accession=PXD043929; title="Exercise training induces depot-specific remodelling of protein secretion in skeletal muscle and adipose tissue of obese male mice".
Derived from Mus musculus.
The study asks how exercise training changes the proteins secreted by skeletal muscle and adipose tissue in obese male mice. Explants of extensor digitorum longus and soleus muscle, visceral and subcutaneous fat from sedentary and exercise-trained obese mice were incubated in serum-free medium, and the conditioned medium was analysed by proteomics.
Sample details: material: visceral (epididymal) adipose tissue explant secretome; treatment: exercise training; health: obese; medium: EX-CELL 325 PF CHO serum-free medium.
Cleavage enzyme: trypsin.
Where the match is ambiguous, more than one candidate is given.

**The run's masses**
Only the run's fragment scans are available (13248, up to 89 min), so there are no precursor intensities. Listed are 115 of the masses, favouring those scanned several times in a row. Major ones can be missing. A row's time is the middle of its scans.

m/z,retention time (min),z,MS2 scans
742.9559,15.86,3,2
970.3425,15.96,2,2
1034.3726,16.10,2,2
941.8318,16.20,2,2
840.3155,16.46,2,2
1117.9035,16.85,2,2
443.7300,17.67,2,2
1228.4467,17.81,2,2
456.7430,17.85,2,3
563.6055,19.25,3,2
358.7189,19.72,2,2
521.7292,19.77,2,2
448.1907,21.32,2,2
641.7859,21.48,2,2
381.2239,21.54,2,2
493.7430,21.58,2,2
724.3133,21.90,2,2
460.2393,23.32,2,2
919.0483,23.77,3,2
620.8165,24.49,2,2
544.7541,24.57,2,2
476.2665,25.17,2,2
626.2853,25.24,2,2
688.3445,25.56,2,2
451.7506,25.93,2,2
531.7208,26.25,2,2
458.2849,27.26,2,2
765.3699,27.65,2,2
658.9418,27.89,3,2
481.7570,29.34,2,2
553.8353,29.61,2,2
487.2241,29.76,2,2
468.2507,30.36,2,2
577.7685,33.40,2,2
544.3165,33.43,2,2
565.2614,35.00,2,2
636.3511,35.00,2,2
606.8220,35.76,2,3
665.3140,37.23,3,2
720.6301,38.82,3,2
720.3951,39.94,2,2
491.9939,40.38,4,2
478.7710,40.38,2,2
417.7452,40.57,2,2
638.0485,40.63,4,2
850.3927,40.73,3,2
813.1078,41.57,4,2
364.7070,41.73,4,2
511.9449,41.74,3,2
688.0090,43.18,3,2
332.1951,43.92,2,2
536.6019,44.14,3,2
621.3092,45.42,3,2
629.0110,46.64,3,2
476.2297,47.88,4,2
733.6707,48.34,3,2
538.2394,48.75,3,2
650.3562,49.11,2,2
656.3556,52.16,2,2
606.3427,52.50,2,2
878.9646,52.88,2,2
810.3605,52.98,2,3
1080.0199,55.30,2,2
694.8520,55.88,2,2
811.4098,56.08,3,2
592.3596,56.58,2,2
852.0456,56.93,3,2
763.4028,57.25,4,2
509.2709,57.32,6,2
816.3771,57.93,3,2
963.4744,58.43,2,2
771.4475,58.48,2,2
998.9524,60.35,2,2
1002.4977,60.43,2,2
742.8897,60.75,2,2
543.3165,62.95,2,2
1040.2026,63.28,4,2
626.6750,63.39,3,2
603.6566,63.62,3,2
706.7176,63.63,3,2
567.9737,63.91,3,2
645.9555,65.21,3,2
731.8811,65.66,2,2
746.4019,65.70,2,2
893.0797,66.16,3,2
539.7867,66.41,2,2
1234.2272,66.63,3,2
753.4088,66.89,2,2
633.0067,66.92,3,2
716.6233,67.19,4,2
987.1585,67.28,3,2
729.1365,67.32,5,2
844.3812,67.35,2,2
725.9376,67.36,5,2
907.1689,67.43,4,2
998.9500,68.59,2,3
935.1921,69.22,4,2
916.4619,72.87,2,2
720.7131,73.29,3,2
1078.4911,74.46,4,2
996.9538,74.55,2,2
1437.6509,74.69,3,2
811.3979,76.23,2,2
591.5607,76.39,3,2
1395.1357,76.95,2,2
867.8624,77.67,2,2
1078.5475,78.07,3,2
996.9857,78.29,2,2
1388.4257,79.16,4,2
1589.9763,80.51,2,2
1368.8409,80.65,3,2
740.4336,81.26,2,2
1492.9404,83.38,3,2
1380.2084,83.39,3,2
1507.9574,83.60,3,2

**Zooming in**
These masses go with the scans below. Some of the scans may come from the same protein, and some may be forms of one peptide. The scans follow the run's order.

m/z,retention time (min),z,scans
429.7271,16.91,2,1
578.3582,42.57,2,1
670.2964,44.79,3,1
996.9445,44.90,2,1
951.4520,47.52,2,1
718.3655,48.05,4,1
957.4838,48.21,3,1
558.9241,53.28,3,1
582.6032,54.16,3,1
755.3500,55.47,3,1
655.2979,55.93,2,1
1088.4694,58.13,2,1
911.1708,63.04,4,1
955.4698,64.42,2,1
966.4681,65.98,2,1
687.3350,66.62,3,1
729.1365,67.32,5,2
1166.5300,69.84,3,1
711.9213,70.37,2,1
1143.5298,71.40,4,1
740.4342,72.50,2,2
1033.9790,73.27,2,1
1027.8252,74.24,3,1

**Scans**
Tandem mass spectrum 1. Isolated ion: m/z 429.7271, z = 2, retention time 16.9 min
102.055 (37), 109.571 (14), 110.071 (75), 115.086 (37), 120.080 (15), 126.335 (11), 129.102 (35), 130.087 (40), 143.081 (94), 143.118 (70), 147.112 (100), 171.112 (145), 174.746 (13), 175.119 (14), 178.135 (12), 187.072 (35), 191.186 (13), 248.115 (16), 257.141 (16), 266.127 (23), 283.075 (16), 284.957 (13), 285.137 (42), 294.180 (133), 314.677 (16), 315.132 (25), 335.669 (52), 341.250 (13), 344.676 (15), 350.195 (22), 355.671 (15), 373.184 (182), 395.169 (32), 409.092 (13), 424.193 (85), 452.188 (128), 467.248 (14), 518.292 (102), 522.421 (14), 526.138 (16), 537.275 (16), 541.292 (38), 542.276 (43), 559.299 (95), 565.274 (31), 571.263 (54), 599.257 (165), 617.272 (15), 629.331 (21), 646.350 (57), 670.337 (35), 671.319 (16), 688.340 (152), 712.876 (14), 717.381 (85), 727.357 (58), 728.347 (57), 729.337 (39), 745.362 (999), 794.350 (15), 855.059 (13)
Leading candidate: LGEQHFK
Conf.: almost certain, 98%
Annotated peaks: 147.112 y1, 294.180 y2, 559.299 y4, 688.340 y5, 344.676 y5++, 745.362 y6, 373.184 y6++, 171.112 b2, 565.274 b5, 129.102 y1-H2O, 130.087 y1-NH3, 542.276 y4-NH3, 671.319 y5-NH3, 335.669 y5-H2O++, 727.357 y6-H2O, 143.118 a2, 537.275 a5, 187.072 int. GE, 266.127 int. QH, 395.169 int. EQH, 452.188 int. GEQH, 102.055 immonium E, 110.071 immonium H, 120.080 immonium F

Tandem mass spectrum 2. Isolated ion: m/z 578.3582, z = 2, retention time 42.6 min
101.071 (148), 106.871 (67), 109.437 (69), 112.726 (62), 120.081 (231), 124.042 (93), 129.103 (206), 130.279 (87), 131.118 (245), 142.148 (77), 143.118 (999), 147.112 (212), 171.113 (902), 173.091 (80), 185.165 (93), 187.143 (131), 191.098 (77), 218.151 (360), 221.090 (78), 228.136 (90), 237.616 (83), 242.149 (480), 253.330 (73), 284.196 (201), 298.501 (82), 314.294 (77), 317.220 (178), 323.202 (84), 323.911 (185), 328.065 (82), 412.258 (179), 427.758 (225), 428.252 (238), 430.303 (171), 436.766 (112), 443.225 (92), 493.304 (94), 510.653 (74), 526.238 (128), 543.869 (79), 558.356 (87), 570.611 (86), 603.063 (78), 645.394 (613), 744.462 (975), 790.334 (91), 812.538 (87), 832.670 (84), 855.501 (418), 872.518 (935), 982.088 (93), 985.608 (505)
Leading candidate: AVIQVSQIVAK
Conf.: almost certain, 99%
Annotated peaks: 147.112 y1, 218.151 y2, 317.220 y3, 430.303 y4, 558.356 y5, 645.394 y6, 323.202 y6++, 744.462 y7, 872.518 y8, 436.766 y8++, 985.608 y9, 493.304 y9++, 171.113 b2, 284.196 b3, 412.258 b4, 129.103 y1-H2O, 855.501 y8-NH3, 427.758 y8-H2O++, 428.252 y8-NH3++, 143.118 a2, 228.136 int. QV, 242.149 int. IQ, 443.225 int. QVSQ, 101.071 immonium Q

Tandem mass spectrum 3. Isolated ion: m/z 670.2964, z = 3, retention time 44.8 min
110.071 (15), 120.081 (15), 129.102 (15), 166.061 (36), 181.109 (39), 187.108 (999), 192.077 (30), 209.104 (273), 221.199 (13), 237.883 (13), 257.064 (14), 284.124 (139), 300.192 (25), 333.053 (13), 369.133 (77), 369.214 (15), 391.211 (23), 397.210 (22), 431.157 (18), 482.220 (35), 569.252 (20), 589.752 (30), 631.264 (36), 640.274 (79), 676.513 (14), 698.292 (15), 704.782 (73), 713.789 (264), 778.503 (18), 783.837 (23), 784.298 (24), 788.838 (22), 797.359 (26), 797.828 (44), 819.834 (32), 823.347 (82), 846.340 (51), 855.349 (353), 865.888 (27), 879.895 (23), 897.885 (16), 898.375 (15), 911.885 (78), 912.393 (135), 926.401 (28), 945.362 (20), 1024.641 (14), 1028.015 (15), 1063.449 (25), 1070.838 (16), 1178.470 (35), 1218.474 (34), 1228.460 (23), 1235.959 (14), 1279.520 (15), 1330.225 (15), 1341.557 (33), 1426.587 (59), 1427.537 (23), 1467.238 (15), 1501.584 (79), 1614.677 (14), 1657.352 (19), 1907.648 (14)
Leading candidate: AHC(cam)LSEVEHDTM(ox)PADLPA
Conf.: almost certain, 99%
Annotated peaks: 187.108 y2, 300.192 y3, 209.104 b2, 369.133 b3, 482.220 b4, 569.252 b5, 698.292 b6, 797.359 b7, 926.401 b8, 1063.449 b9, 1178.470 b10, 589.752 b10++, 1279.520 b11, 640.274 b11++, 1426.587 b12, 713.789 b12++, 797.828 b14++, 855.349 b15++, 911.885 b16++, 397.210 y4-H2O, 631.264 b11-H2O++, 704.782 b12-H2O++, 788.838 b14-H2O++, 846.340 b15-H2O++, 181.109 a2, 284.124 int. PAD, 431.157 int. M(ox)PAD, 110.071 immonium H, 912.393 b16++ iso1

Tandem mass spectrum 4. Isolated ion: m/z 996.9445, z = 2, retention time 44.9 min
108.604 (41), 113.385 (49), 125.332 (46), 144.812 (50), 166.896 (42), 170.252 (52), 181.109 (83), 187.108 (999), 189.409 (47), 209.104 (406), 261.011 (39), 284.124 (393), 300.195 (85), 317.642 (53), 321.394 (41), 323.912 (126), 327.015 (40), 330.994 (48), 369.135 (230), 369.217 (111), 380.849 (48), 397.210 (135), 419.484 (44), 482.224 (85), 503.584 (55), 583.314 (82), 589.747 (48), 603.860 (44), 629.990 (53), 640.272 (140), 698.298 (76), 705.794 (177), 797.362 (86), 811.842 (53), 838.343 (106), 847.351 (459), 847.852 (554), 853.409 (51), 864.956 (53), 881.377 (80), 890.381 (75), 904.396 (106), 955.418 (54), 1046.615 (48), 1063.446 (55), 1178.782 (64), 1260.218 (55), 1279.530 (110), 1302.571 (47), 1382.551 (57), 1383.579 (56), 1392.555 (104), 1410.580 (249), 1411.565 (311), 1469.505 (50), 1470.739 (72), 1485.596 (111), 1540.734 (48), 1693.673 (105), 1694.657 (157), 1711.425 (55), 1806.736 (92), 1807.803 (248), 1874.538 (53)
Compared with scan 3, this peptide measures about 15.99 Da lighter. Shared peaks include scan 3's b6, b7, b9, b10++, b11, b11++, y2 and y3. Moved by the same mass, divided by the ion's charge: scan 3's b12 to 1410.580, b12++ to 705.794, b15++ to 847.351.
Leading candidate: AHC(cam)LSEVEHDTMPADLPA
Conf.: almost certain, 99%
Annotated peaks: 187.108 y2, 300.195 y3, 583.314 y6, 209.104 b2, 369.135 b3, 482.224 b4, 698.298 b6, 797.362 b7, 1063.446 b9, 589.747 b10++, 1279.530 b11, 640.272 b11++, 1410.580 b12, 705.794 b12++, 1693.673 b15, 847.351 b15++, 397.210 y4-H2O, 1392.555 b12-H2O, 838.343 b15-H2O++, 181.109 a2, 284.124 int. PAD, 847.852 b15++ iso1

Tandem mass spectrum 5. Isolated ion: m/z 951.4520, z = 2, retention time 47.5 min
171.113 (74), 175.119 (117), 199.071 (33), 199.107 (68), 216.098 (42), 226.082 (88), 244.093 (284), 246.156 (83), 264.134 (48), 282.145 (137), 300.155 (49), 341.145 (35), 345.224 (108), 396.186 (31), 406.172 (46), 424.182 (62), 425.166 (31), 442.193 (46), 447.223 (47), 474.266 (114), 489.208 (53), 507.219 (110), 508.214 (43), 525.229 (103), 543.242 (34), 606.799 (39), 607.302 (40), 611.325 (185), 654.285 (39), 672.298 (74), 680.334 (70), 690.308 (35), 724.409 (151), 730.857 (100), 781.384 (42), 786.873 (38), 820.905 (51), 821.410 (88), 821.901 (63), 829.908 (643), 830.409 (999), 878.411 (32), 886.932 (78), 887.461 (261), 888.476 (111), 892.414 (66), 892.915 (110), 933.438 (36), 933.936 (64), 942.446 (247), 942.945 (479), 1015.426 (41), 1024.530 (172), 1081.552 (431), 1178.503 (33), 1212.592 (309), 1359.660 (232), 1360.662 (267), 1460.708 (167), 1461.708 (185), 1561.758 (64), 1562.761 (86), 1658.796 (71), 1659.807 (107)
Leading candidate: ENPTTFMGHYLHEVAR
Conf.: almost certain, 99%
Annotated peaks: 175.119 y1, 246.156 y2, 345.224 y3, 474.266 y4, 611.325 y5, 724.409 y6, 1024.530 y8, 1081.552 y9, 1212.592 y10, 606.799 y10++, 1359.660 y11, 680.334 y11++, 1460.708 y12, 730.857 y12++, 1561.758 y13, 781.384 y13++, 1658.796 y14, 829.908 y14++, 886.932 y15++, 244.093 b2, 341.145 b3, 442.193 b4, 543.242 b5, 690.308 b6, 1015.426 b9, 508.214 b9++, 820.905 y14-H2O++, 878.411 y15-NH3++, 226.082 b2-H2O, 424.182 b4-H2O, 425.166 b4-NH3, 525.229 b5-H2O, 672.298 b6-H2O, 216.098 a2, 942.446 precursor-H2O++, 942.945 precursor-NH3++, 171.113 int. VA, 199.107 int. PT, 282.145 int. PTT-H2O, 300.155 int. PTT, 447.223 int. PTTF, 607.302 y10++ iso1, 821.410 y14-H2O++ iso1, 830.409 y14++ iso1, 1360.662 y11 iso1, 1461.708 y12 iso1, 1562.761 y13 iso1, 1659.807 y14 iso1

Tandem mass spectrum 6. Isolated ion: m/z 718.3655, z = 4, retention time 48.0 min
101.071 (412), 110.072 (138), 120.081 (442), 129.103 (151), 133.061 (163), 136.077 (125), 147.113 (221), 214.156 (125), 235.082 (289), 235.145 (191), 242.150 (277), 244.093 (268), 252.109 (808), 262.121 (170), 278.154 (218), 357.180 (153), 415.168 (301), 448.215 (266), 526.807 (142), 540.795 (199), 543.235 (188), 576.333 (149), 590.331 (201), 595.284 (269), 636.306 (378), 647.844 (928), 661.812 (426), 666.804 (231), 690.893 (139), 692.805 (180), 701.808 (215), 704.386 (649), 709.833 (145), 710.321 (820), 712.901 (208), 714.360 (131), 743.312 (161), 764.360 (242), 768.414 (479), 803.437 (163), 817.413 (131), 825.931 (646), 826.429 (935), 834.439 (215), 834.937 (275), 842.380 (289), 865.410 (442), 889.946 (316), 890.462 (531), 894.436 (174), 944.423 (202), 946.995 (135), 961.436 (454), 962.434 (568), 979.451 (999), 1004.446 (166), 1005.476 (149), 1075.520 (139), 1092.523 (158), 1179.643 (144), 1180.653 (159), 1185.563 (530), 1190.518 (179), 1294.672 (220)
Leading candidate: LQEHLKPYAVDLQDQINTQTQEMK
Conf.: almost certain, 99%
Annotated peaks: 147.113 y1, 278.154 y2, 636.306 y5, 764.360 y6, 865.410 y7, 979.451 y8, 1092.523 y9, 242.150 b2, 540.795 b9++, 1179.643 b10, 590.331 b10++, 1294.672 b11, 647.844 b11++, 704.386 b12++, 768.414 b13++, 825.931 b14++, 889.946 b15++, 129.103 y1-H2O, 961.436 y8-H2O, 962.434 y8-NH3, 1075.520 y9-NH3, 817.413 b14-NH3++, 214.156 a2, 244.093 int. QD, 357.180 int. DLQ, 101.071 immonium Q, 110.072 immonium H, 136.077 immonium Y, 826.429 b14++ iso1, 1180.653 b10 iso1

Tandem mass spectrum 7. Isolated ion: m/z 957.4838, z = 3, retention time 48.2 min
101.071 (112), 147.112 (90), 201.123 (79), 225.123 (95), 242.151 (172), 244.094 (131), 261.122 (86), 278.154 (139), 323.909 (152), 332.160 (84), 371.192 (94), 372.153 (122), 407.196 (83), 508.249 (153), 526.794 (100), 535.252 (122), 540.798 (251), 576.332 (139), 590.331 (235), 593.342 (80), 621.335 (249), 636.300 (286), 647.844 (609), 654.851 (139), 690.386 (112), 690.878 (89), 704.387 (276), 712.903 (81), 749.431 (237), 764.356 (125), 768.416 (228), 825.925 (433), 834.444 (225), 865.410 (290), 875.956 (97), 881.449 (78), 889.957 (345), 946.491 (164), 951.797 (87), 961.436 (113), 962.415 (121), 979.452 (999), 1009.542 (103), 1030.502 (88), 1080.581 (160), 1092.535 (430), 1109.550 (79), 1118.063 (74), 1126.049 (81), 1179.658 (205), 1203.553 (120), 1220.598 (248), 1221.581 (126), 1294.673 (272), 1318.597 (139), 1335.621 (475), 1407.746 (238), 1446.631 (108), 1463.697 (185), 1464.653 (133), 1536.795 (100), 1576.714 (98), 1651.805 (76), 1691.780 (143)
The same neutral mass as scan 6, in a different charge state and at about the same time. Recurring here: that scan's b15++, y1, y2, y5, y6, y7, y8 and y9.
Leading candidate: LQEHLKPYAVDLQDQINTQTQEMK
Conf.: almost certain, 99%
Annotated peaks: 147.112 y1, 278.154 y2, 407.196 y3, 535.252 y4, 636.300 y5, 764.356 y6, 865.410 y7, 979.452 y8, 1092.535 y9, 1220.598 y10, 1335.621 y11, 1463.697 y12, 1691.780 y14, 242.151 b2, 371.192 b3, 508.249 b4, 621.335 b5, 749.431 b6, 1009.542 b8, 1080.581 b9, 540.798 b9++, 1179.658 b10, 590.331 b10++, 1294.673 b11, 647.844 b11++, 1407.746 b12, 704.387 b12++, 768.416 b13++, 825.925 b14++, 889.957 b15++, 946.491 b16++, 1118.063 b19++, 261.122 y2-NH3, 961.436 y8-H2O, 962.415 y8-NH3, 1203.553 y10-NH3, 1318.597 y11-NH3, 1446.631 y12-NH3, 225.123 b2-NH3, 881.449 b15-NH3++, 1109.550 b19-NH3++, 593.342 a5, 951.797 precursor-NH3+++, 244.094 int. QD, 332.160 int. PYA, 372.153 int. QDQ, 101.071 immonium Q

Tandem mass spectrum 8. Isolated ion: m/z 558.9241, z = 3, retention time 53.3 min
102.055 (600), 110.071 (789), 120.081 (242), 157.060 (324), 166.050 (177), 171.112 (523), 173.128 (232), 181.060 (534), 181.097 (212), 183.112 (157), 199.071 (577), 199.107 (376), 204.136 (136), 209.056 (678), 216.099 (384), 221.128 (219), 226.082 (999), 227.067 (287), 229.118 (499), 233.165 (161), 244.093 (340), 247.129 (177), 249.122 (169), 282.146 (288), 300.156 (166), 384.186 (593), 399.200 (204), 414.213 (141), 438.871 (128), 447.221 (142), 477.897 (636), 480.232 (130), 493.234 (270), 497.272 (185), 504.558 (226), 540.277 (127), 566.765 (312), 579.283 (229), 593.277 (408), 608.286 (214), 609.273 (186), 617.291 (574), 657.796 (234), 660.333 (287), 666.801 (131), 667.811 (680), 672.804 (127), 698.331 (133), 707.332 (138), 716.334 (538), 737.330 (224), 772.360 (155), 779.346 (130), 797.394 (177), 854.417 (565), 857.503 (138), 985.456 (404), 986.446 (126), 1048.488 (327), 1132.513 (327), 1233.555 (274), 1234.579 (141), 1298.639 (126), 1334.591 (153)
Relative to scan 5, the neutral mass is about 227.14 Da lighter. Recurring here: that scan's b2. Shifted by that mass: scan 5's y4 to 247.129 (y2 here), y5 to 384.186 (y3 here), y6 to 497.272 (y4 here), y8 to 797.394 (y6 here), y9 to 854.417 (y7 here).
Leading candidate: ENPTTFMGHYLHEV
Conf.: almost certain, 99%
Annotated peaks: 247.129 y2, 384.186 y3, 497.272 y4, 660.333 y5, 797.394 y6, 399.200 y6++, 854.417 y7, 985.456 y8, 493.234 y8++, 1132.513 y9, 566.765 y9++, 1233.555 y10, 617.291 y10++, 667.811 y11++, 716.334 y12++, 477.897 y12+++, 244.093 b2, 779.346 b13++, 229.118 y2-H2O, 608.286 y10-H2O++, 707.332 y12-H2O++, 226.082 b2-H2O, 227.067 b2-NH3, 102.055 a1, 216.099 a2, 171.112 int. PT-CO, 181.097 int. PT-H2O, 199.107 int. PT, 221.128 int. TF-CO, 249.122 int. TF, 282.146 int. PTT-H2O, 300.156 int. PTT, 414.213 int. HYL, 447.221 int. PTTF, 110.071 immonium H, 120.081 immonium F

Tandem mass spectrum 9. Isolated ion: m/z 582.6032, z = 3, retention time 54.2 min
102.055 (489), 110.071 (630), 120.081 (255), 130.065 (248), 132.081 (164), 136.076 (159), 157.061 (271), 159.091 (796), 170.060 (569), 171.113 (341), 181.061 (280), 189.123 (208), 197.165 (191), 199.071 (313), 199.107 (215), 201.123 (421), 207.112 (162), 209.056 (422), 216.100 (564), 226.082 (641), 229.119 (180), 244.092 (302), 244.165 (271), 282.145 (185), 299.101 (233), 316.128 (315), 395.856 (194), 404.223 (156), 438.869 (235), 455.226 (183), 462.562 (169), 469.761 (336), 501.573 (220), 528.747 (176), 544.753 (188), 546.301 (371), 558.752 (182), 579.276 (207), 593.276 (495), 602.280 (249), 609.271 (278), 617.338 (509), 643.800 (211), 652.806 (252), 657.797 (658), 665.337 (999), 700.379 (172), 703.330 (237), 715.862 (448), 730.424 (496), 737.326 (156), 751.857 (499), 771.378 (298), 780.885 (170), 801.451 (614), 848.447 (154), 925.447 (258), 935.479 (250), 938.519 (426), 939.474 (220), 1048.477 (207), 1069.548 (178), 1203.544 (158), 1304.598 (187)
Relative to scan 8, this peptide measures about 71.04 Da heavier. Shared peaks include that scan's b2. Shifted by that mass, divided by the ion's charge: that scan's y3 to 455.226 (y4 here), y7 to 925.447 (y8 here), y8++ to 528.747 (y9++ here), y9 to 1203.544 (y10 here), y9++ to 602.280 (y10++ here).
Leading candidate: ENPTTFMGHYLHEVA
Conf.: almost certain, 99%
Annotated peaks: 189.123 y2, 455.226 y4, 925.447 y8, 528.747 y9++, 1203.544 y10, 602.280 y10++, 1304.598 y11, 652.806 y11++, 703.330 y12++, 751.857 y13++, 501.573 y13+++, 244.092 b2, 171.113 y2-H2O, 593.276 y10-H2O++, 643.800 y11-H2O++, 226.082 b2-H2O, 102.055 a1, 216.100 a2, 110.071 immonium H, 120.081 immonium F, 136.076 immonium Y

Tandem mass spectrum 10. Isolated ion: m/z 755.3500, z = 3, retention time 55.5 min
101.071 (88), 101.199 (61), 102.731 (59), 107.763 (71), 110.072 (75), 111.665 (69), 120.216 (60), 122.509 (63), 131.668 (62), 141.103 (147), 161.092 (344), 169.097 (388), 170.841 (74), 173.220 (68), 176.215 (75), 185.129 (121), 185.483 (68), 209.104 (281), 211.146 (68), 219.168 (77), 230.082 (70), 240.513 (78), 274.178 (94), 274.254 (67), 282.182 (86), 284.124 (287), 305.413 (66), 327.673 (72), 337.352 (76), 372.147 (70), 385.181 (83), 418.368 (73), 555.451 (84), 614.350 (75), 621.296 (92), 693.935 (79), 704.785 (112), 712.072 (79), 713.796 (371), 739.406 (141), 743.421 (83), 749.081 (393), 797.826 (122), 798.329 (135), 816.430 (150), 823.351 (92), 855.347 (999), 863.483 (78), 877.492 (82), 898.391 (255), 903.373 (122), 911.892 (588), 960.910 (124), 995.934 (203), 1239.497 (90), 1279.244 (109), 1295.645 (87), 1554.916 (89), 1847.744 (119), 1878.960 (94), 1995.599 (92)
Relative to scan 3, the neutral mass is about 255.16 Da heavier. The peaks in common include that scan's b2, b12++, b14++, b15++ and b16++.
Leading candidate: AHC(cam)LSEVEHDTM(ox)PADLPAIAA
Conf.: highly likely, 90%
Annotated peaks: 161.092 y2, 274.178 y3, 209.104 b2, 713.796 b12++, 797.826 b14++, 855.347 b15++, 911.892 b16++, 995.934 b18++, 704.785 b12-H2O++, 282.182 int. LPA, 284.124 int. PAD, 110.072 immonium H, 798.329 b14++ iso1

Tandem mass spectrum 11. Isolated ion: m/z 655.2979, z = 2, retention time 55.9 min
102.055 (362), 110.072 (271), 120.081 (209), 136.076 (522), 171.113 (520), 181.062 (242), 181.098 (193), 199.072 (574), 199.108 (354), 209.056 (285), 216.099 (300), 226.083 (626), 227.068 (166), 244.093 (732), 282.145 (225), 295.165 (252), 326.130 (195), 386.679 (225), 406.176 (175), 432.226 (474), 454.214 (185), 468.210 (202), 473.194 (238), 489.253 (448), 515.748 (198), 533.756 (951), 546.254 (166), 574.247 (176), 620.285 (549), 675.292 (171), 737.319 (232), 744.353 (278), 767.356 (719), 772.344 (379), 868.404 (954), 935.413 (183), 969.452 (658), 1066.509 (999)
Compared with scan 8, the neutral mass is about 365.17 Da lighter. Recurring here: that scan's b2. Shifted by that mass: scan 8's y5 to 295.165 (y2 here), y6 to 432.226 (y3 here), y8 to 620.285 (y5 here), y9 to 767.356 (y6 here), y10 to 868.404 (y7 here).
Leading candidate: ENPTTFMGHYL
Conf.: almost certain, 99%
Annotated peaks: 295.165 y2, 432.226 y3, 620.285 y5, 767.356 y6, 868.404 y7, 969.452 y8, 1066.509 y9, 533.756 y9++, 244.093 b2, 226.083 b2-H2O, 227.068 b2-NH3, 102.055 a1, 216.099 a2, 171.113 int. PT-CO, 181.098 int. PT-H2O, 199.108 int. PT, 326.130 int. MGH, 473.194 int. FMGH, 110.072 immonium H, 120.081 immonium F, 136.076 immonium Y

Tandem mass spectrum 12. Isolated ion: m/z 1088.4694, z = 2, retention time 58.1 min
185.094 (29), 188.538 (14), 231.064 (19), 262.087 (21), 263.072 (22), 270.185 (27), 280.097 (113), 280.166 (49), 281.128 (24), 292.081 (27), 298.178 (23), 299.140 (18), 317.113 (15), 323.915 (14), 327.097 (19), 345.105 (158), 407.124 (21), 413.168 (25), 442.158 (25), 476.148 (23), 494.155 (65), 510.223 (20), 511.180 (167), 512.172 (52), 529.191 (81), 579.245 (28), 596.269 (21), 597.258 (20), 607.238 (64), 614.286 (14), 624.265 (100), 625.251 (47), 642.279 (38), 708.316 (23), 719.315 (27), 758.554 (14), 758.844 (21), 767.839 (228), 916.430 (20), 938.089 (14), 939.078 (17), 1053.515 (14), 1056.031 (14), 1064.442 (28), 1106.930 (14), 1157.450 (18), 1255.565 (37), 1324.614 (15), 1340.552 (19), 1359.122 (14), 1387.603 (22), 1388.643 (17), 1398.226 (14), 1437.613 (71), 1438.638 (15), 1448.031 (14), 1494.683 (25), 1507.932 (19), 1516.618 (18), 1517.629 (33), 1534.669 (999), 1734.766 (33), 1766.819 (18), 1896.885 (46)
Leading candidate: DDNPSLPPFERPEAEAMC(cam)T
Conf.: almost certain, 99%
Annotated peaks: 280.097 y2, 1064.442 y9, 597.258 y10++, 1340.552 y11, 1437.613 y12, 719.315 y12++, 1534.669 y13, 767.839 y13++, 1734.766 y15, 916.430 y16++, 231.064 b2, 345.105 b3, 442.158 b4, 529.191 b5, 642.279 b6, 1494.683 b13, 262.087 y2-H2O, 1517.629 y13-NH3, 758.844 y13-H2O++, 327.097 b3-H2O, 511.180 b5-H2O, 512.172 b5-NH3, 624.265 b6-H2O, 625.251 b6-NH3, 317.113 a3, 185.094 int. PS, 280.166 int. PSL-H2O, 292.081 int. MC(cam), 298.178 int. PSL

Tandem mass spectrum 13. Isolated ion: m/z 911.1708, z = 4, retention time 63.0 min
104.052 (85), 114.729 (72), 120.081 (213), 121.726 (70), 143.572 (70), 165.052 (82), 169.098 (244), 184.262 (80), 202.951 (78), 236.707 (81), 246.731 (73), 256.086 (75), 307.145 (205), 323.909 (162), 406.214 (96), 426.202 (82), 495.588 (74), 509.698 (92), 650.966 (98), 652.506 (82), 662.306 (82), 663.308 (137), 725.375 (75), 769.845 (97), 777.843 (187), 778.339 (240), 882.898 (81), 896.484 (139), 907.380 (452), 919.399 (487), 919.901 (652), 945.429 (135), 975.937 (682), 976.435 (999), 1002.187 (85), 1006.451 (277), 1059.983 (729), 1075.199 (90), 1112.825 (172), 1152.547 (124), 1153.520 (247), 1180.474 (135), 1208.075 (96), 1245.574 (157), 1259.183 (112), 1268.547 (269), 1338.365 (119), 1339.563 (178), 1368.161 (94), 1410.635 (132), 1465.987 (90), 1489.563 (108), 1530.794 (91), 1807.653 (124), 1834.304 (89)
Leading candidate: KAHC(cam)LSEVEHDTM(ox)PADLPAIAADFVEDQEVC(cam)K
Conf.: highly likely, 90%
Annotated peaks: 307.145 y2, 406.214 y3, 663.308 y5, 778.339 y6, 907.380 y7, 1006.451 y8, 1153.520 y9, 1268.547 y10, 1339.563 y11, 1410.635 y12, 777.843 b13++, 919.399 b16++, 975.937 b17++, 650.966 b17+++, 1059.983 b19++, 1368.161 b25++, 169.098 int. PA, 104.052 immonium M, 120.081 immonium F, 919.901 b16++ iso1, 976.435 b17++ iso1

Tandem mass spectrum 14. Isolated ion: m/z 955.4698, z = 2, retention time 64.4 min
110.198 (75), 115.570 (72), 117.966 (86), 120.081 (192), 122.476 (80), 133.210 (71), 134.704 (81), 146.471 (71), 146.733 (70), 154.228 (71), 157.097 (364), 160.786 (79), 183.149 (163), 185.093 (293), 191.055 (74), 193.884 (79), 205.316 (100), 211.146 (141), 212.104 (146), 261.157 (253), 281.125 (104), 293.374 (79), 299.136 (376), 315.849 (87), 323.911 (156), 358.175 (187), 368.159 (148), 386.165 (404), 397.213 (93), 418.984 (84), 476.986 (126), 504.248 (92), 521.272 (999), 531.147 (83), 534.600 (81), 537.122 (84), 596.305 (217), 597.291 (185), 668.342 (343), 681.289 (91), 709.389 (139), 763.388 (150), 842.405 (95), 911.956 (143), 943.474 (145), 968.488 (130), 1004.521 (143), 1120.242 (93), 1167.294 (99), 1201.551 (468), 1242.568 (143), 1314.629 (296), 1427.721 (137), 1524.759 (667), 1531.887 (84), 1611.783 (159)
Leading candidate: SPNSPIIEEFQFPYNK
Conf.: almost certain, 99%
Annotated peaks: 261.157 y2, 521.272 y4, 668.342 y5, 943.474 y7, 1201.551 y9, 1314.629 y10, 1427.721 y11, 1524.759 y12, 1611.783 y13, 911.956 y15++, 185.093 b2, 299.136 b3, 386.165 b4, 596.305 b6, 709.389 b7, 504.248 y4-NH3, 281.125 b3-H2O, 368.159 b4-H2O, 157.097 a2, 358.175 a4, 183.149 int. PI-CO, 211.146 int. PI, 212.104 int. PN, 120.081 immonium F

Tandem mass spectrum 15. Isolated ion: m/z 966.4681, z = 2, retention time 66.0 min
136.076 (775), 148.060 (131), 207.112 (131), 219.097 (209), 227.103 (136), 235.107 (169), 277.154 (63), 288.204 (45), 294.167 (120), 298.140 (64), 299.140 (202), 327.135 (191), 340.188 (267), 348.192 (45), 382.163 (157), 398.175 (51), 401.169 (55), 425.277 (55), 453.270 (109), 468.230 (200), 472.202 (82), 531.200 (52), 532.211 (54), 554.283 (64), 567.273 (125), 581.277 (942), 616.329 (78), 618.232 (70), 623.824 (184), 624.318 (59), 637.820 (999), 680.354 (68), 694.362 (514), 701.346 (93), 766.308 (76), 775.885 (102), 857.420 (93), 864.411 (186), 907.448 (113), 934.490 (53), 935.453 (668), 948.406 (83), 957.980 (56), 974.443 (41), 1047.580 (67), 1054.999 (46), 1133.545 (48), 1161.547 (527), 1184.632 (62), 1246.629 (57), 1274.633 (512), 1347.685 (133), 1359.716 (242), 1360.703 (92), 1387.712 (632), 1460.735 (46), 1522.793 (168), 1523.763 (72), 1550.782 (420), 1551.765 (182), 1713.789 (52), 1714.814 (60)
Leading candidate: RHPYFYAPELLYYAE
Conf.: almost certain, 99%
Annotated peaks: 148.060 y1, 219.097 y2, 382.163 y3, 294.167 b2, 554.283 b4, 701.346 b5, 864.411 b6, 935.453 b7, 468.230 b7++, 1161.547 b9, 581.277 b9++, 1274.633 b10, 637.820 b10++, 1387.712 b11, 694.362 b11++, 1550.782 b12, 775.885 b12++, 857.420 b13++, 1133.545 a9, 1246.629 a10, 1359.716 a11, 1522.793 a12, 207.112 int. YA-CO, 227.103 int. PE, 235.107 int. YA, 277.154 int. LY, 298.140 int. APE, 299.140 int. YY-CO, 327.135 int. YY, 340.188 int. PEL, 453.270 int. PELL, 616.329 int. PELLY, 136.076 immonium Y

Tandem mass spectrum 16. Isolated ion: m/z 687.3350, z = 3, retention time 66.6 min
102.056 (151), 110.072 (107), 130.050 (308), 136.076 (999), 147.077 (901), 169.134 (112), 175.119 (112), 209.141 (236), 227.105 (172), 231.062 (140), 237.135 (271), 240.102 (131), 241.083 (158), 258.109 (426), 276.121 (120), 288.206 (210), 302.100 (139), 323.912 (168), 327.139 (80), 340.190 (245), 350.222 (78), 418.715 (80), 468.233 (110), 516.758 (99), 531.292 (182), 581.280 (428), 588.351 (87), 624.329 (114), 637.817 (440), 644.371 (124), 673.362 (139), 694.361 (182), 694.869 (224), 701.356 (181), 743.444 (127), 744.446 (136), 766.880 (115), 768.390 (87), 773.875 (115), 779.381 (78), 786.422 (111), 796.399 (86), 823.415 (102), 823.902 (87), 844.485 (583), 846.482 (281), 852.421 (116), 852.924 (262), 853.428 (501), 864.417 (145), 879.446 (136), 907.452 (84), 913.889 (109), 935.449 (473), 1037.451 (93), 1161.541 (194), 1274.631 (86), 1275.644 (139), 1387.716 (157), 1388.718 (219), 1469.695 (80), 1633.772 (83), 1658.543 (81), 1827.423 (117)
Compared with scan 15, the neutral mass is about 128.06 Da heavier. The peaks in common include scan 15's b7, b7++, b9, b9++, b10, b10++, b11 and b11++. Shifted by that mass: that scan's y1 to 276.121 (y2 here).
Leading candidate: RHPYFYAPELLYYAEQ
Conf.: almost certain, 99%
Annotated peaks: 147.077 y1, 276.121 y2, 701.356 b5, 864.417 b6, 935.449 b7, 468.233 b7++, 516.758 b8++, 1161.541 b9, 581.280 b9++, 1274.631 b10, 637.817 b10++, 1387.716 b11, 694.361 b11++, 130.050 y1-NH3, 258.109 y2-H2O, 766.880 b12-H2O++, 673.362 a5, 227.105 int. PE, 340.190 int. PEL, 102.056 immonium E, 110.072 immonium H, 136.076 immonium Y, 694.869 b11++ iso1, 1388.718 b11 iso1

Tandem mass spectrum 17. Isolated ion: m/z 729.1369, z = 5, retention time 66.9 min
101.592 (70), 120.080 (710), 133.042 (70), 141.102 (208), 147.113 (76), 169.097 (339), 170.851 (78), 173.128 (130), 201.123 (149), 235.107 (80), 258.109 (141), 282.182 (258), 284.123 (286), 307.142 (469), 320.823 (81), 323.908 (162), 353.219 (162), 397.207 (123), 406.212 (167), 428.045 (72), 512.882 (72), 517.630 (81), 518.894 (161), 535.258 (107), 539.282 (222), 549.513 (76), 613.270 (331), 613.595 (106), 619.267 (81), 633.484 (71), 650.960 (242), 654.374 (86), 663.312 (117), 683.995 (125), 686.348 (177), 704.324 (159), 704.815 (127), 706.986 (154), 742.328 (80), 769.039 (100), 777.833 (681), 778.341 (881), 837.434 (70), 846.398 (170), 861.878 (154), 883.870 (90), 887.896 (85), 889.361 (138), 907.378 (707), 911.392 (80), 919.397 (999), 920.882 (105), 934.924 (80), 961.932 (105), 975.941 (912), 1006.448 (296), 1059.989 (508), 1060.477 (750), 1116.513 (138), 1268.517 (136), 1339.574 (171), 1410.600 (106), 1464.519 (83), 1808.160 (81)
Same neutral mass as scan 13, in a different charge state, but 4 min later. Shared peaks include that scan's b19++, y2, y3, y5, y6, y7, y8 and y11.
Leading candidate: KAHC(cam)LSEVEHDTM(ox)PADLPAIAADFVEDQEVC(cam)K
Conf.: almost certain, 99%
Annotated peaks: 147.113 y1, 307.142 y2, 406.212 y3, 535.258 y4, 663.312 y5, 778.341 y6, 907.378 y7, 1006.448 y8, 1339.574 y11, 1410.600 y12, 846.398 y15++, 704.324 b12++, 777.833 b13++, 518.894 b13+++, 861.878 b15++, 919.397 b16++, 613.270 b16+++, 975.941 b17++, 650.960 b17+++, 1059.989 b19++, 706.986 b19+++, 1116.513 b20++, 889.361 y7-H2O, 141.102 int. PA-CO, 169.097 int. PA, 173.128 int. LS-CO, 201.123 int. LS, 258.109 int. QE, 282.182 int. LPA, 284.123 int. PAD, 353.219 int. PAIA, 397.207 int. PADL, 539.282 int. PAIAAD, 120.080 immonium F, 133.042 immonium C(cam)

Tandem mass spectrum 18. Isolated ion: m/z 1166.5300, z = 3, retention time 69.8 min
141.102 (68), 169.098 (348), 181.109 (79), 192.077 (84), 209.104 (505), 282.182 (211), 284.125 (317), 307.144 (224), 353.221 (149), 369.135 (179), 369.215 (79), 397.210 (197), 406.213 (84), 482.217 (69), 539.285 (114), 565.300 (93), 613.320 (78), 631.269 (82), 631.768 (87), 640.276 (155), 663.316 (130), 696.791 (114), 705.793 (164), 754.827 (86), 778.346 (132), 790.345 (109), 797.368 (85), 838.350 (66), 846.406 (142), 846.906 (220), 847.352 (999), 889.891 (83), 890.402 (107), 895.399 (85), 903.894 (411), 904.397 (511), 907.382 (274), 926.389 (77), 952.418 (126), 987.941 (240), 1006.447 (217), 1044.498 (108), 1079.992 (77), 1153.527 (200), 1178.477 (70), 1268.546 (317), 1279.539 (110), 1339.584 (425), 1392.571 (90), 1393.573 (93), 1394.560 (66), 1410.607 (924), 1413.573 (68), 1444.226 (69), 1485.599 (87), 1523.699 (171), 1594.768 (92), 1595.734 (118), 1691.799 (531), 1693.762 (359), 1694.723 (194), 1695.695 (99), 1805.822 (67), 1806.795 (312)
Against scan 4, the neutral mass is about 1504.69 Da heavier. Recurring here: that scan's b2, b3, b4, b7, b11, b11++, b12++ and b15++. Moved by the same mass: scan 4's y2 to 1691.799 (y15 here).
Leading candidate: AHC(cam)LSEVEHDTMPADLPAIAADFVEDQEVC(cam)K
Conf.: almost certain, 99%
Annotated peaks: 307.144 y2, 406.213 y3, 663.316 y5, 778.346 y6, 907.382 y7, 1006.447 y8, 1153.527 y9, 1268.546 y10, 1339.584 y11, 1410.607 y12, 1523.699 y13, 1594.768 y14, 1691.799 y15, 846.406 y15++, 209.104 b2, 369.135 b3, 482.217 b4, 797.368 b7, 926.389 b8, 1178.477 b10, 1279.539 b11, 640.276 b11++, 705.793 b12++, 847.352 b15++, 1806.795 b16, 903.894 b16++, 952.418 b17++, 987.941 b18++, 1044.498 b19++, 1079.992 b20++, 1393.573 y12-NH3, 631.269 b11-H2O++, 1392.571 b12-H2O, 696.791 b12-H2O++, 838.350 b15-H2O++, 181.109 a2, 141.102 int. PA-CO, 169.098 int. PA, 282.182 int. LPA, 284.125 int. PAD, 353.221 int. PAIA, 397.210 int. PADL, 539.285 int. PAIAAD, 565.300 int. PADLPA, 631.768 b11-H2O++ iso1, 846.906 y15++ iso1, 904.397 b16++ iso1

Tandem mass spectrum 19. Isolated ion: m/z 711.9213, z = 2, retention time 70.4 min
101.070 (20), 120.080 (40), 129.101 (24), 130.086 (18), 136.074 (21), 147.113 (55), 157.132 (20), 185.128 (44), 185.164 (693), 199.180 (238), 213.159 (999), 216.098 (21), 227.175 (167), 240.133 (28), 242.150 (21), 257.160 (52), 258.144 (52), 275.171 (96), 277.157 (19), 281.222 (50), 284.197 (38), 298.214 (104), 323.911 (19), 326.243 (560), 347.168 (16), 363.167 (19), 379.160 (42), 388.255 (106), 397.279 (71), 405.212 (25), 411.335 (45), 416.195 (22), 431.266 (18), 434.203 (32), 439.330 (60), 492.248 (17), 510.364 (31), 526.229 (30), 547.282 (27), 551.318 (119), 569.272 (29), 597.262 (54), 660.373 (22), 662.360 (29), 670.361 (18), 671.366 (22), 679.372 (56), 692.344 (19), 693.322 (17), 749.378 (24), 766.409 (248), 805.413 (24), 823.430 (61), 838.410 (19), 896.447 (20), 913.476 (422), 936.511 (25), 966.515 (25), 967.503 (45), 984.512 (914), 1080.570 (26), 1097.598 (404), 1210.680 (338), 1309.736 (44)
Leading candidate: LVLIAFSQYLQK
Conf.: almost certain, 99%
Annotated peaks: 147.113 y1, 275.171 y2, 388.255 y3, 551.318 y4, 679.372 y5, 766.409 y6, 913.476 y7, 984.512 y8, 1097.598 y9, 1210.680 y10, 213.159 b2, 326.243 b3, 439.330 b4, 510.364 b5, 129.101 y1-H2O, 130.086 y1-NH3, 257.160 y2-H2O, 258.144 y2-NH3, 749.378 y6-NH3, 896.447 y7-NH3, 1080.570 y9-NH3, 185.164 a2, 411.335 a4, 157.132 int. IA-CO, 185.128 int. IA, 199.180 int. LI-CO, 216.098 int. SQ, 227.175 int. LI, 242.150 int. LQ, 298.214 int. LIA, 363.167 int. FSQ, 379.160 int. SQY, 397.279 int. VLIA, 405.212 int. QYL, 434.203 int. AFSQ, 492.248 int. SQYL, 526.229 int. FSQY, 101.070 immonium Q, 120.080 immonium F, 136.074 immonium Y

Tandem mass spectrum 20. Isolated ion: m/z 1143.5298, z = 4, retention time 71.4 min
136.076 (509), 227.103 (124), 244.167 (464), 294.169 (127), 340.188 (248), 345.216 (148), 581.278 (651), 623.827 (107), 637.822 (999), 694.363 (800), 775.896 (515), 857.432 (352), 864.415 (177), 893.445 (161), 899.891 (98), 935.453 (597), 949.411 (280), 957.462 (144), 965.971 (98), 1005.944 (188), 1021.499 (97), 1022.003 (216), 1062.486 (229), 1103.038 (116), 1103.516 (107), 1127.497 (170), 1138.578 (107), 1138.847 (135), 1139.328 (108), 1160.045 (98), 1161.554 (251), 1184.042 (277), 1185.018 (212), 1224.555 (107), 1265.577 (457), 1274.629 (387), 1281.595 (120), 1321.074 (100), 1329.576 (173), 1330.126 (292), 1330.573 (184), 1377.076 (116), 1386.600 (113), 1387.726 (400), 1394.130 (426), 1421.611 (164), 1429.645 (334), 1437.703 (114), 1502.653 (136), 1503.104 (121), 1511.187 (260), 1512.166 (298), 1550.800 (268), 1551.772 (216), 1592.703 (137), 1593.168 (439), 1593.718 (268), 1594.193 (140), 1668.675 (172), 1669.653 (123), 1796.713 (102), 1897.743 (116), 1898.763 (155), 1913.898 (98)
Relative to scan 16, the neutral mass is about 2511.11 Da heavier. Recurring here: scan 16's b6, b7, b9, b9++, b10, b10++, b11 and b11++.
Leading candidate: RHPYFYAPELLYYAEQYNEILTQC(cam)C(cam)AEADKESC(cam)LTPK
Conf.: almost certain, 99%
Annotated peaks: 244.167 y2, 345.216 y3, 1668.675 y14, 949.411 y16++, 1005.944 y17++, 1062.486 y18++, 1184.042 y20++, 1265.577 y21++, 1329.576 y22++, 1394.130 y23++, 1429.645 y24++, 1511.187 y25++, 1592.703 y26++, 294.169 b2, 864.415 b6, 935.453 b7, 1161.554 b9, 581.278 b9++, 1274.629 b10, 637.822 b10++, 1387.726 b11, 694.363 b11++, 1550.800 b12, 775.896 b12++, 857.432 b13++, 1913.898 b15, 957.462 b15++, 1021.499 b16++, 1103.038 b17++, 1160.045 b18++, 1224.555 b19++, 1321.074 y22-NH3++, 1502.653 y25-NH3++, 227.103 int. PE, 340.188 int. PEL, 136.076 immonium Y, 1022.003 b16++ iso1

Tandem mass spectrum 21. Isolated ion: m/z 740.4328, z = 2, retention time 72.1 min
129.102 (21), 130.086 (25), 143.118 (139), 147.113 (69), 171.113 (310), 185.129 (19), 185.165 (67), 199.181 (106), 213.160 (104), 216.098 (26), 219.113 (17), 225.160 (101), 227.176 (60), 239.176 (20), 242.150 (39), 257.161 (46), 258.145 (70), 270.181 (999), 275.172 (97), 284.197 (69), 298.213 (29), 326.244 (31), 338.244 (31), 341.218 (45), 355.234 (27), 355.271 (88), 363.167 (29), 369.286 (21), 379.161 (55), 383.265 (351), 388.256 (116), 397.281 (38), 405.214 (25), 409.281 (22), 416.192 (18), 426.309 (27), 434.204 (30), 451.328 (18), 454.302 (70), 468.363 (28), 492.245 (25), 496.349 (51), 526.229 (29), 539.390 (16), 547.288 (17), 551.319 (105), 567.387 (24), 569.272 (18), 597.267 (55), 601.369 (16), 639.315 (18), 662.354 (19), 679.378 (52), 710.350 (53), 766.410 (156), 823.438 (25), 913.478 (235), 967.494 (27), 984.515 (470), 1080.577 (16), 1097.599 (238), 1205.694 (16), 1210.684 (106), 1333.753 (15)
Compared with scan 19, this peptide measures about 57.02 Da heavier. Recurring here: scan 19's y3, y4, y5, y6, y7, y8, y9 and y10. Moved by the same mass: that scan's b2 to 270.181 (b3 here), b3 to 383.265 (b4 here), b4 to 496.349 (b5 here), b5 to 567.387 (b6 here).
Leading candidate: GLVLIAFSQYLQK
Conf.: almost certain, 99%
Annotated peaks: 147.113 y1, 275.172 y2, 388.256 y3, 551.319 y4, 679.378 y5, 766.410 y6, 913.478 y7, 984.515 y8, 1097.599 y9, 1210.684 y10, 171.113 b2, 270.181 b3, 383.265 b4, 496.349 b5, 567.387 b6, 1205.694 b11, 1333.753 b12, 129.102 y1-H2O, 130.086 y1-NH3, 257.161 y2-H2O, 258.145 y2-NH3, 662.354 y5-NH3, 967.494 y8-NH3, 1080.577 y9-NH3, 143.118 a2, 355.271 a4, 539.390 a6, 185.129 int. IA, 185.165 int. LV-CO, 199.181 int. LI-CO, 213.160 int. LV, 216.098 int. SQ, 219.113 int. AF, 227.176 int. LI, 242.150 int. LQ, 298.213 int. LIA, 326.244 int. LVL, 363.167 int. FSQ, 379.161 int. SQY, 397.281 int. VLIA, 405.214 int. QYL, 434.204 int. AFSQ, 492.245 int. SQYL, 526.229 int. FSQY

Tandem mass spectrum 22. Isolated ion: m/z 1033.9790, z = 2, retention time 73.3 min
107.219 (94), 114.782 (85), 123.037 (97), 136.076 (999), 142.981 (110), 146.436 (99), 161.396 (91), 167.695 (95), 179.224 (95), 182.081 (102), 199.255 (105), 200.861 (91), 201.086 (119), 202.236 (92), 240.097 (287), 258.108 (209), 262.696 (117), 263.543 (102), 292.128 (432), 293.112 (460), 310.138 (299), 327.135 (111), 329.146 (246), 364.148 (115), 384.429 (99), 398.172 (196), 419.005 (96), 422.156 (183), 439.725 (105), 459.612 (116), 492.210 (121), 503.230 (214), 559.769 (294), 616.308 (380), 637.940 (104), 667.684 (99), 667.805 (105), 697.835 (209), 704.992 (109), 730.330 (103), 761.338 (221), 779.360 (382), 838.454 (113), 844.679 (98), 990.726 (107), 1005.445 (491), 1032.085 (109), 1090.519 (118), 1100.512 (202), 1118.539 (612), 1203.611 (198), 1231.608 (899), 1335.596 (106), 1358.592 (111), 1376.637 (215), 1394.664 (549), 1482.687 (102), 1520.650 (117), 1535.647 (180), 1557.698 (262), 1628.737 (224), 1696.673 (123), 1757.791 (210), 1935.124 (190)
Leading candidate: HPYFYAPELLYYAEQY
Conf.: highly likely, 90%
Annotated peaks: 182.081 y1, 310.138 y2, 779.360 b6, 1005.445 b8, 503.230 b8++, 1118.539 b9, 559.769 b9++, 1231.608 b10, 616.308 b10++, 1394.664 b11, 697.835 b11++, 1757.791 b14, 292.128 y2-H2O, 293.112 y2-NH3, 422.156 y3-NH3, 492.210 y4-H2O, 761.338 b6-H2O, 1100.512 b9-H2O, 1203.611 a10, 201.086 int. AE, 240.097 int. EQ-H2O, 258.108 int. EQ, 327.135 int. YY, 329.146 int. AEQ, 364.148 int. YAE, 398.172 int. YYA, 136.076 immonium Y

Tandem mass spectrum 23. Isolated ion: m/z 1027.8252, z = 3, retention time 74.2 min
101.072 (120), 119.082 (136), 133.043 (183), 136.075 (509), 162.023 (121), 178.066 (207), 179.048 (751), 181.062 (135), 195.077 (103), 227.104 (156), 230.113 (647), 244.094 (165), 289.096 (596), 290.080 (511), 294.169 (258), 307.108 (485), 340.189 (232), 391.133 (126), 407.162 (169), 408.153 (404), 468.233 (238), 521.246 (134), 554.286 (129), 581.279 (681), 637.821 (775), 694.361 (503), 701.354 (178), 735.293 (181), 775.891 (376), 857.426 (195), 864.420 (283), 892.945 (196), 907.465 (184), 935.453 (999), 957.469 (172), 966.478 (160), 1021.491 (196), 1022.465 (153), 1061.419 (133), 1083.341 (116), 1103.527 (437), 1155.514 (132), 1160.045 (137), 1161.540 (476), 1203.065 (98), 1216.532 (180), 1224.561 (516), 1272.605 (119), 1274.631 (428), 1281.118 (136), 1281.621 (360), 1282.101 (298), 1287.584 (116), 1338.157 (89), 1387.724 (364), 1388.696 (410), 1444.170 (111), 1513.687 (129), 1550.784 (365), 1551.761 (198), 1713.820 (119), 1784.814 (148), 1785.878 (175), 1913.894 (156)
Relative to scan 16, the neutral mass is about 1021.47 Da heavier. Recurring here: scan 16's b7, b7++, b9, b9++, b10, b10++, b11 and b11++.
Leading candidate: RHPYFYAPELLYYAEQYNEILTQC(cam)
Conf.: highly likely, 90%
Annotated peaks: 179.048 y1, 307.108 y2, 408.153 y3, 521.246 y4, 294.169 b2, 554.286 b4, 701.354 b5, 864.420 b6, 935.453 b7, 468.233 b7++, 1161.540 b9, 581.279 b9++, 1274.631 b10, 637.821 b10++, 1387.724 b11, 694.361 b11++, 1550.784 b12, 775.891 b12++, 1713.820 b13, 857.426 b13++, 892.945 b14++, 1913.894 b15, 957.469 b15++, 1021.491 b16++, 1160.045 b18++, 1224.561 b19++, 1281.118 b20++, 289.096 y2-H2O, 290.080 y2-NH3, 391.133 y3-NH3, 1022.465 y8-H2O, 1513.687 y12-H2O, 1272.605 b20-NH3++, 907.465 a7, 227.104 int. PE, 230.113 int. TQ, 244.094 int. NE, 340.189 int. PEL, 101.072 immonium Q, 133.043 immonium C(cam), 136.075 immonium Y, 1281.621 b20++ iso1

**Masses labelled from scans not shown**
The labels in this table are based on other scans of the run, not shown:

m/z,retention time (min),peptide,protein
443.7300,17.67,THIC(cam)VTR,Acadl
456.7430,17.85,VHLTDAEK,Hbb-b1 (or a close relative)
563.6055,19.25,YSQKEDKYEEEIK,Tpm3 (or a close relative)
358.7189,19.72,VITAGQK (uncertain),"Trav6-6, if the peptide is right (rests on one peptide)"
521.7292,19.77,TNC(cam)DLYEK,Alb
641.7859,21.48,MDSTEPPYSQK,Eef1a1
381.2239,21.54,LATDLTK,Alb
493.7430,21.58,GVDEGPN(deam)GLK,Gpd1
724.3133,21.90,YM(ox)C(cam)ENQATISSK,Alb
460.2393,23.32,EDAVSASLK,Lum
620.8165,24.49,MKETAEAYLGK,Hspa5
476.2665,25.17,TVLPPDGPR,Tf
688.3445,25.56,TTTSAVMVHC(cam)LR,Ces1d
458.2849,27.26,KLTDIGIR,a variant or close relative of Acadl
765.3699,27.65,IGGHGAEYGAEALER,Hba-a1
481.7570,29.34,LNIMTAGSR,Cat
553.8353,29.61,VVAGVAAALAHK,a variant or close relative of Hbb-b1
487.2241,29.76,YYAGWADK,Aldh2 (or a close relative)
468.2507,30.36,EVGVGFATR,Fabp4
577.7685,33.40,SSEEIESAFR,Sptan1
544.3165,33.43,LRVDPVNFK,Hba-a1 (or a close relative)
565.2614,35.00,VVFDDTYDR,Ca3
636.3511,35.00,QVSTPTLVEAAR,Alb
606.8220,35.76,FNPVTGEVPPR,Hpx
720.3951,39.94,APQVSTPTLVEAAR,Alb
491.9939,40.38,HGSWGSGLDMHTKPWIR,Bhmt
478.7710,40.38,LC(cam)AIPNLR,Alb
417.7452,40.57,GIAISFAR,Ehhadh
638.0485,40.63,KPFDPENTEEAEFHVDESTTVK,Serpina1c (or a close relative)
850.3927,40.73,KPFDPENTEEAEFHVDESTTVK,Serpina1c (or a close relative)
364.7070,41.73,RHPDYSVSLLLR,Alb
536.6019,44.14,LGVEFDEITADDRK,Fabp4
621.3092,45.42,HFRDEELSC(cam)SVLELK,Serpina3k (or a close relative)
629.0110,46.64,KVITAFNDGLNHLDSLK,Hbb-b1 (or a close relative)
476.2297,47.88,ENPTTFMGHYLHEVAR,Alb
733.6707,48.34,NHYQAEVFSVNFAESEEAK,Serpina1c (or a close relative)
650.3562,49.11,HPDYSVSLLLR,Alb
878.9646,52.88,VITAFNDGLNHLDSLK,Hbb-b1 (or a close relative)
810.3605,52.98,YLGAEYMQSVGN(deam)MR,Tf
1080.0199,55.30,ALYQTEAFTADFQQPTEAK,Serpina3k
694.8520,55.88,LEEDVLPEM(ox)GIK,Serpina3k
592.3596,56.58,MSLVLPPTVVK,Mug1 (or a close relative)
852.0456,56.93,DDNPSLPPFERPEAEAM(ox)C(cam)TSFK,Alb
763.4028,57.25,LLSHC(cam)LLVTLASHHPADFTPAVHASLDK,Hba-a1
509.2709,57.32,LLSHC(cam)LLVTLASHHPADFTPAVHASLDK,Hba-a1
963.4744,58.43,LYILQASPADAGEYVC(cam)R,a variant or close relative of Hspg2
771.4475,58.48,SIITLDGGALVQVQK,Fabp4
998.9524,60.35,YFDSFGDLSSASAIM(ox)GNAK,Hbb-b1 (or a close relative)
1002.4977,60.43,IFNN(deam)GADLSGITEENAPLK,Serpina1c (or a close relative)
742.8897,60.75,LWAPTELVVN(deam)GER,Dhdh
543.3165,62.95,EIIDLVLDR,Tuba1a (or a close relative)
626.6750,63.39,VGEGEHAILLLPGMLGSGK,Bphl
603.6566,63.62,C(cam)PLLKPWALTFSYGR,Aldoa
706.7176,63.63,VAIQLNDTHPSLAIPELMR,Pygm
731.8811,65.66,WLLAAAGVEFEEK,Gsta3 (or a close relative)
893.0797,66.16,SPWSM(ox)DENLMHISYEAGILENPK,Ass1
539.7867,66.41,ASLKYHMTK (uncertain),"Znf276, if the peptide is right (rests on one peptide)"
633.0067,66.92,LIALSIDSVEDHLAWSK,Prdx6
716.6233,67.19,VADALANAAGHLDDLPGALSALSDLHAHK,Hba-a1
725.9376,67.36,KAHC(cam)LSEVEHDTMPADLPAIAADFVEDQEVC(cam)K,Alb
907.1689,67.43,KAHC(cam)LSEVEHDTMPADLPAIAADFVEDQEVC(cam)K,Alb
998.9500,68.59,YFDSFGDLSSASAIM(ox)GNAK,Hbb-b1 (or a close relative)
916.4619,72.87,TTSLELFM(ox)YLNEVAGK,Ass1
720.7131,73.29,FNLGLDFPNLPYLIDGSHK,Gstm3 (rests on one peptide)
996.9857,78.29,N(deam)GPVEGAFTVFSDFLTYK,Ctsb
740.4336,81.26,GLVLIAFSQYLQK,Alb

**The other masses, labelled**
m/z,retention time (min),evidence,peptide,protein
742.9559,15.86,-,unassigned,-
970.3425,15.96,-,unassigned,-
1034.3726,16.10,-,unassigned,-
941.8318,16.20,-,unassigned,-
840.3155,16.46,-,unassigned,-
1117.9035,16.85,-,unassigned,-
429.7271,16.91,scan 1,LGEQHFK,Alb
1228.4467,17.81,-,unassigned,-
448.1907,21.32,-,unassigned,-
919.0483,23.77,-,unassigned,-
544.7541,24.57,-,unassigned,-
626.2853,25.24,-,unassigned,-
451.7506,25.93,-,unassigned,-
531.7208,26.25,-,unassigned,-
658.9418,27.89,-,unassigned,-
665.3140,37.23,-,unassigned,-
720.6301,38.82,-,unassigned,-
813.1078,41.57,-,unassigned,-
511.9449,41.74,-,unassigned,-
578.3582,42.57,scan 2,AVIQVSQIVAK,Dcxr
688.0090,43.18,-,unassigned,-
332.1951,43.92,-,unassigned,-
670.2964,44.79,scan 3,AHC(cam)LSEVEHDTM(ox)PADLPA,Alb
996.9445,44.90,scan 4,AHC(cam)LSEVEHDTMPADLPA,Alb
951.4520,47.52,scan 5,ENPTTFMGHYLHEVAR,Alb
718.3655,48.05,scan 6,LQEHLKPYAVDLQDQINTQTQEMK,Apoa4
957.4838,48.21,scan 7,LQEHLKPYAVDLQDQINTQTQEMK,Apoa4
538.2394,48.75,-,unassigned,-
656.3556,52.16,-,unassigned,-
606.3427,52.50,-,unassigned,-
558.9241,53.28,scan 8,ENPTTFMGHYLHEV,Alb
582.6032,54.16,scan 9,ENPTTFMGHYLHEVA,Alb
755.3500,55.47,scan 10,AHC(cam)LSEVEHDTM(ox)PADLPAIAA,Alb
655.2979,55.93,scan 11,ENPTTFMGHYL,Alb
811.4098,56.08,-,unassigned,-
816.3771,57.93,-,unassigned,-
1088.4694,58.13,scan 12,DDNPSLPPFERPEAEAMC(cam)T,Alb
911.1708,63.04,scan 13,KAHC(cam)LSEVEHDTM(ox)PADLPAIAADFVEDQEVC(cam)K,Alb
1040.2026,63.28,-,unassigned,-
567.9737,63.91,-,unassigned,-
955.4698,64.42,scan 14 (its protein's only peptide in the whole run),SPNSPIIEEFQFPYNK,C1s2 (or a close relative) (rests on one peptide)
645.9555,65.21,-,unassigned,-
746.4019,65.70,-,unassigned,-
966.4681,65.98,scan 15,RHPYFYAPELLYYAE,Alb
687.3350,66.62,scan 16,RHPYFYAPELLYYAEQ,Alb
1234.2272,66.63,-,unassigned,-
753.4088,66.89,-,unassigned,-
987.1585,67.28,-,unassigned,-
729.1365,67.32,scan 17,KAHC(cam)LSEVEHDTM(ox)PADLPAIAADFVEDQEVC(cam)K,Alb
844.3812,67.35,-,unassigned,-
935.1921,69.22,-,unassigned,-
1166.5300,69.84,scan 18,AHC(cam)LSEVEHDTMPADLPAIAADFVEDQEVC(cam)K,Alb
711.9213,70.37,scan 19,LVLIAFSQYLQK,Alb
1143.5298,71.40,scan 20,RHPYFYAPELLYYAEQYNEILTQC(cam)C(cam)AEADKESC(cam)LTPK,Alb
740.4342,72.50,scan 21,GLVLIAFSQYLQK,Alb
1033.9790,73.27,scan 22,HPYFYAPELLYYAEQY,Alb
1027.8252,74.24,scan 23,RHPYFYAPELLYYAEQYNEILTQC(cam),Alb
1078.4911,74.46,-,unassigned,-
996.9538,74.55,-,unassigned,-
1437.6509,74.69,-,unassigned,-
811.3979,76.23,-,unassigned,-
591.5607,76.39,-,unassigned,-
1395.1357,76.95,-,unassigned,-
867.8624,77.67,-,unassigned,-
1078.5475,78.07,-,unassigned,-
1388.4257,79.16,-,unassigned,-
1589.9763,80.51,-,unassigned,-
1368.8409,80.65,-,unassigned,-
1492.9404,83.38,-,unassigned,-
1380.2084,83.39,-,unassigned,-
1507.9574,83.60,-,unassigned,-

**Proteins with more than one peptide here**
- Scans 1, 3, 4, 5, 8, 9, 10, 11, 12, 13, 15, 16, 17, 18, 19, 20, 21, 22 and 23: 17 peptides of Albumin (Alb, P07724). These scans cover residues 38-57, 131-149, 153-205 and 310-341 of its 608 residues.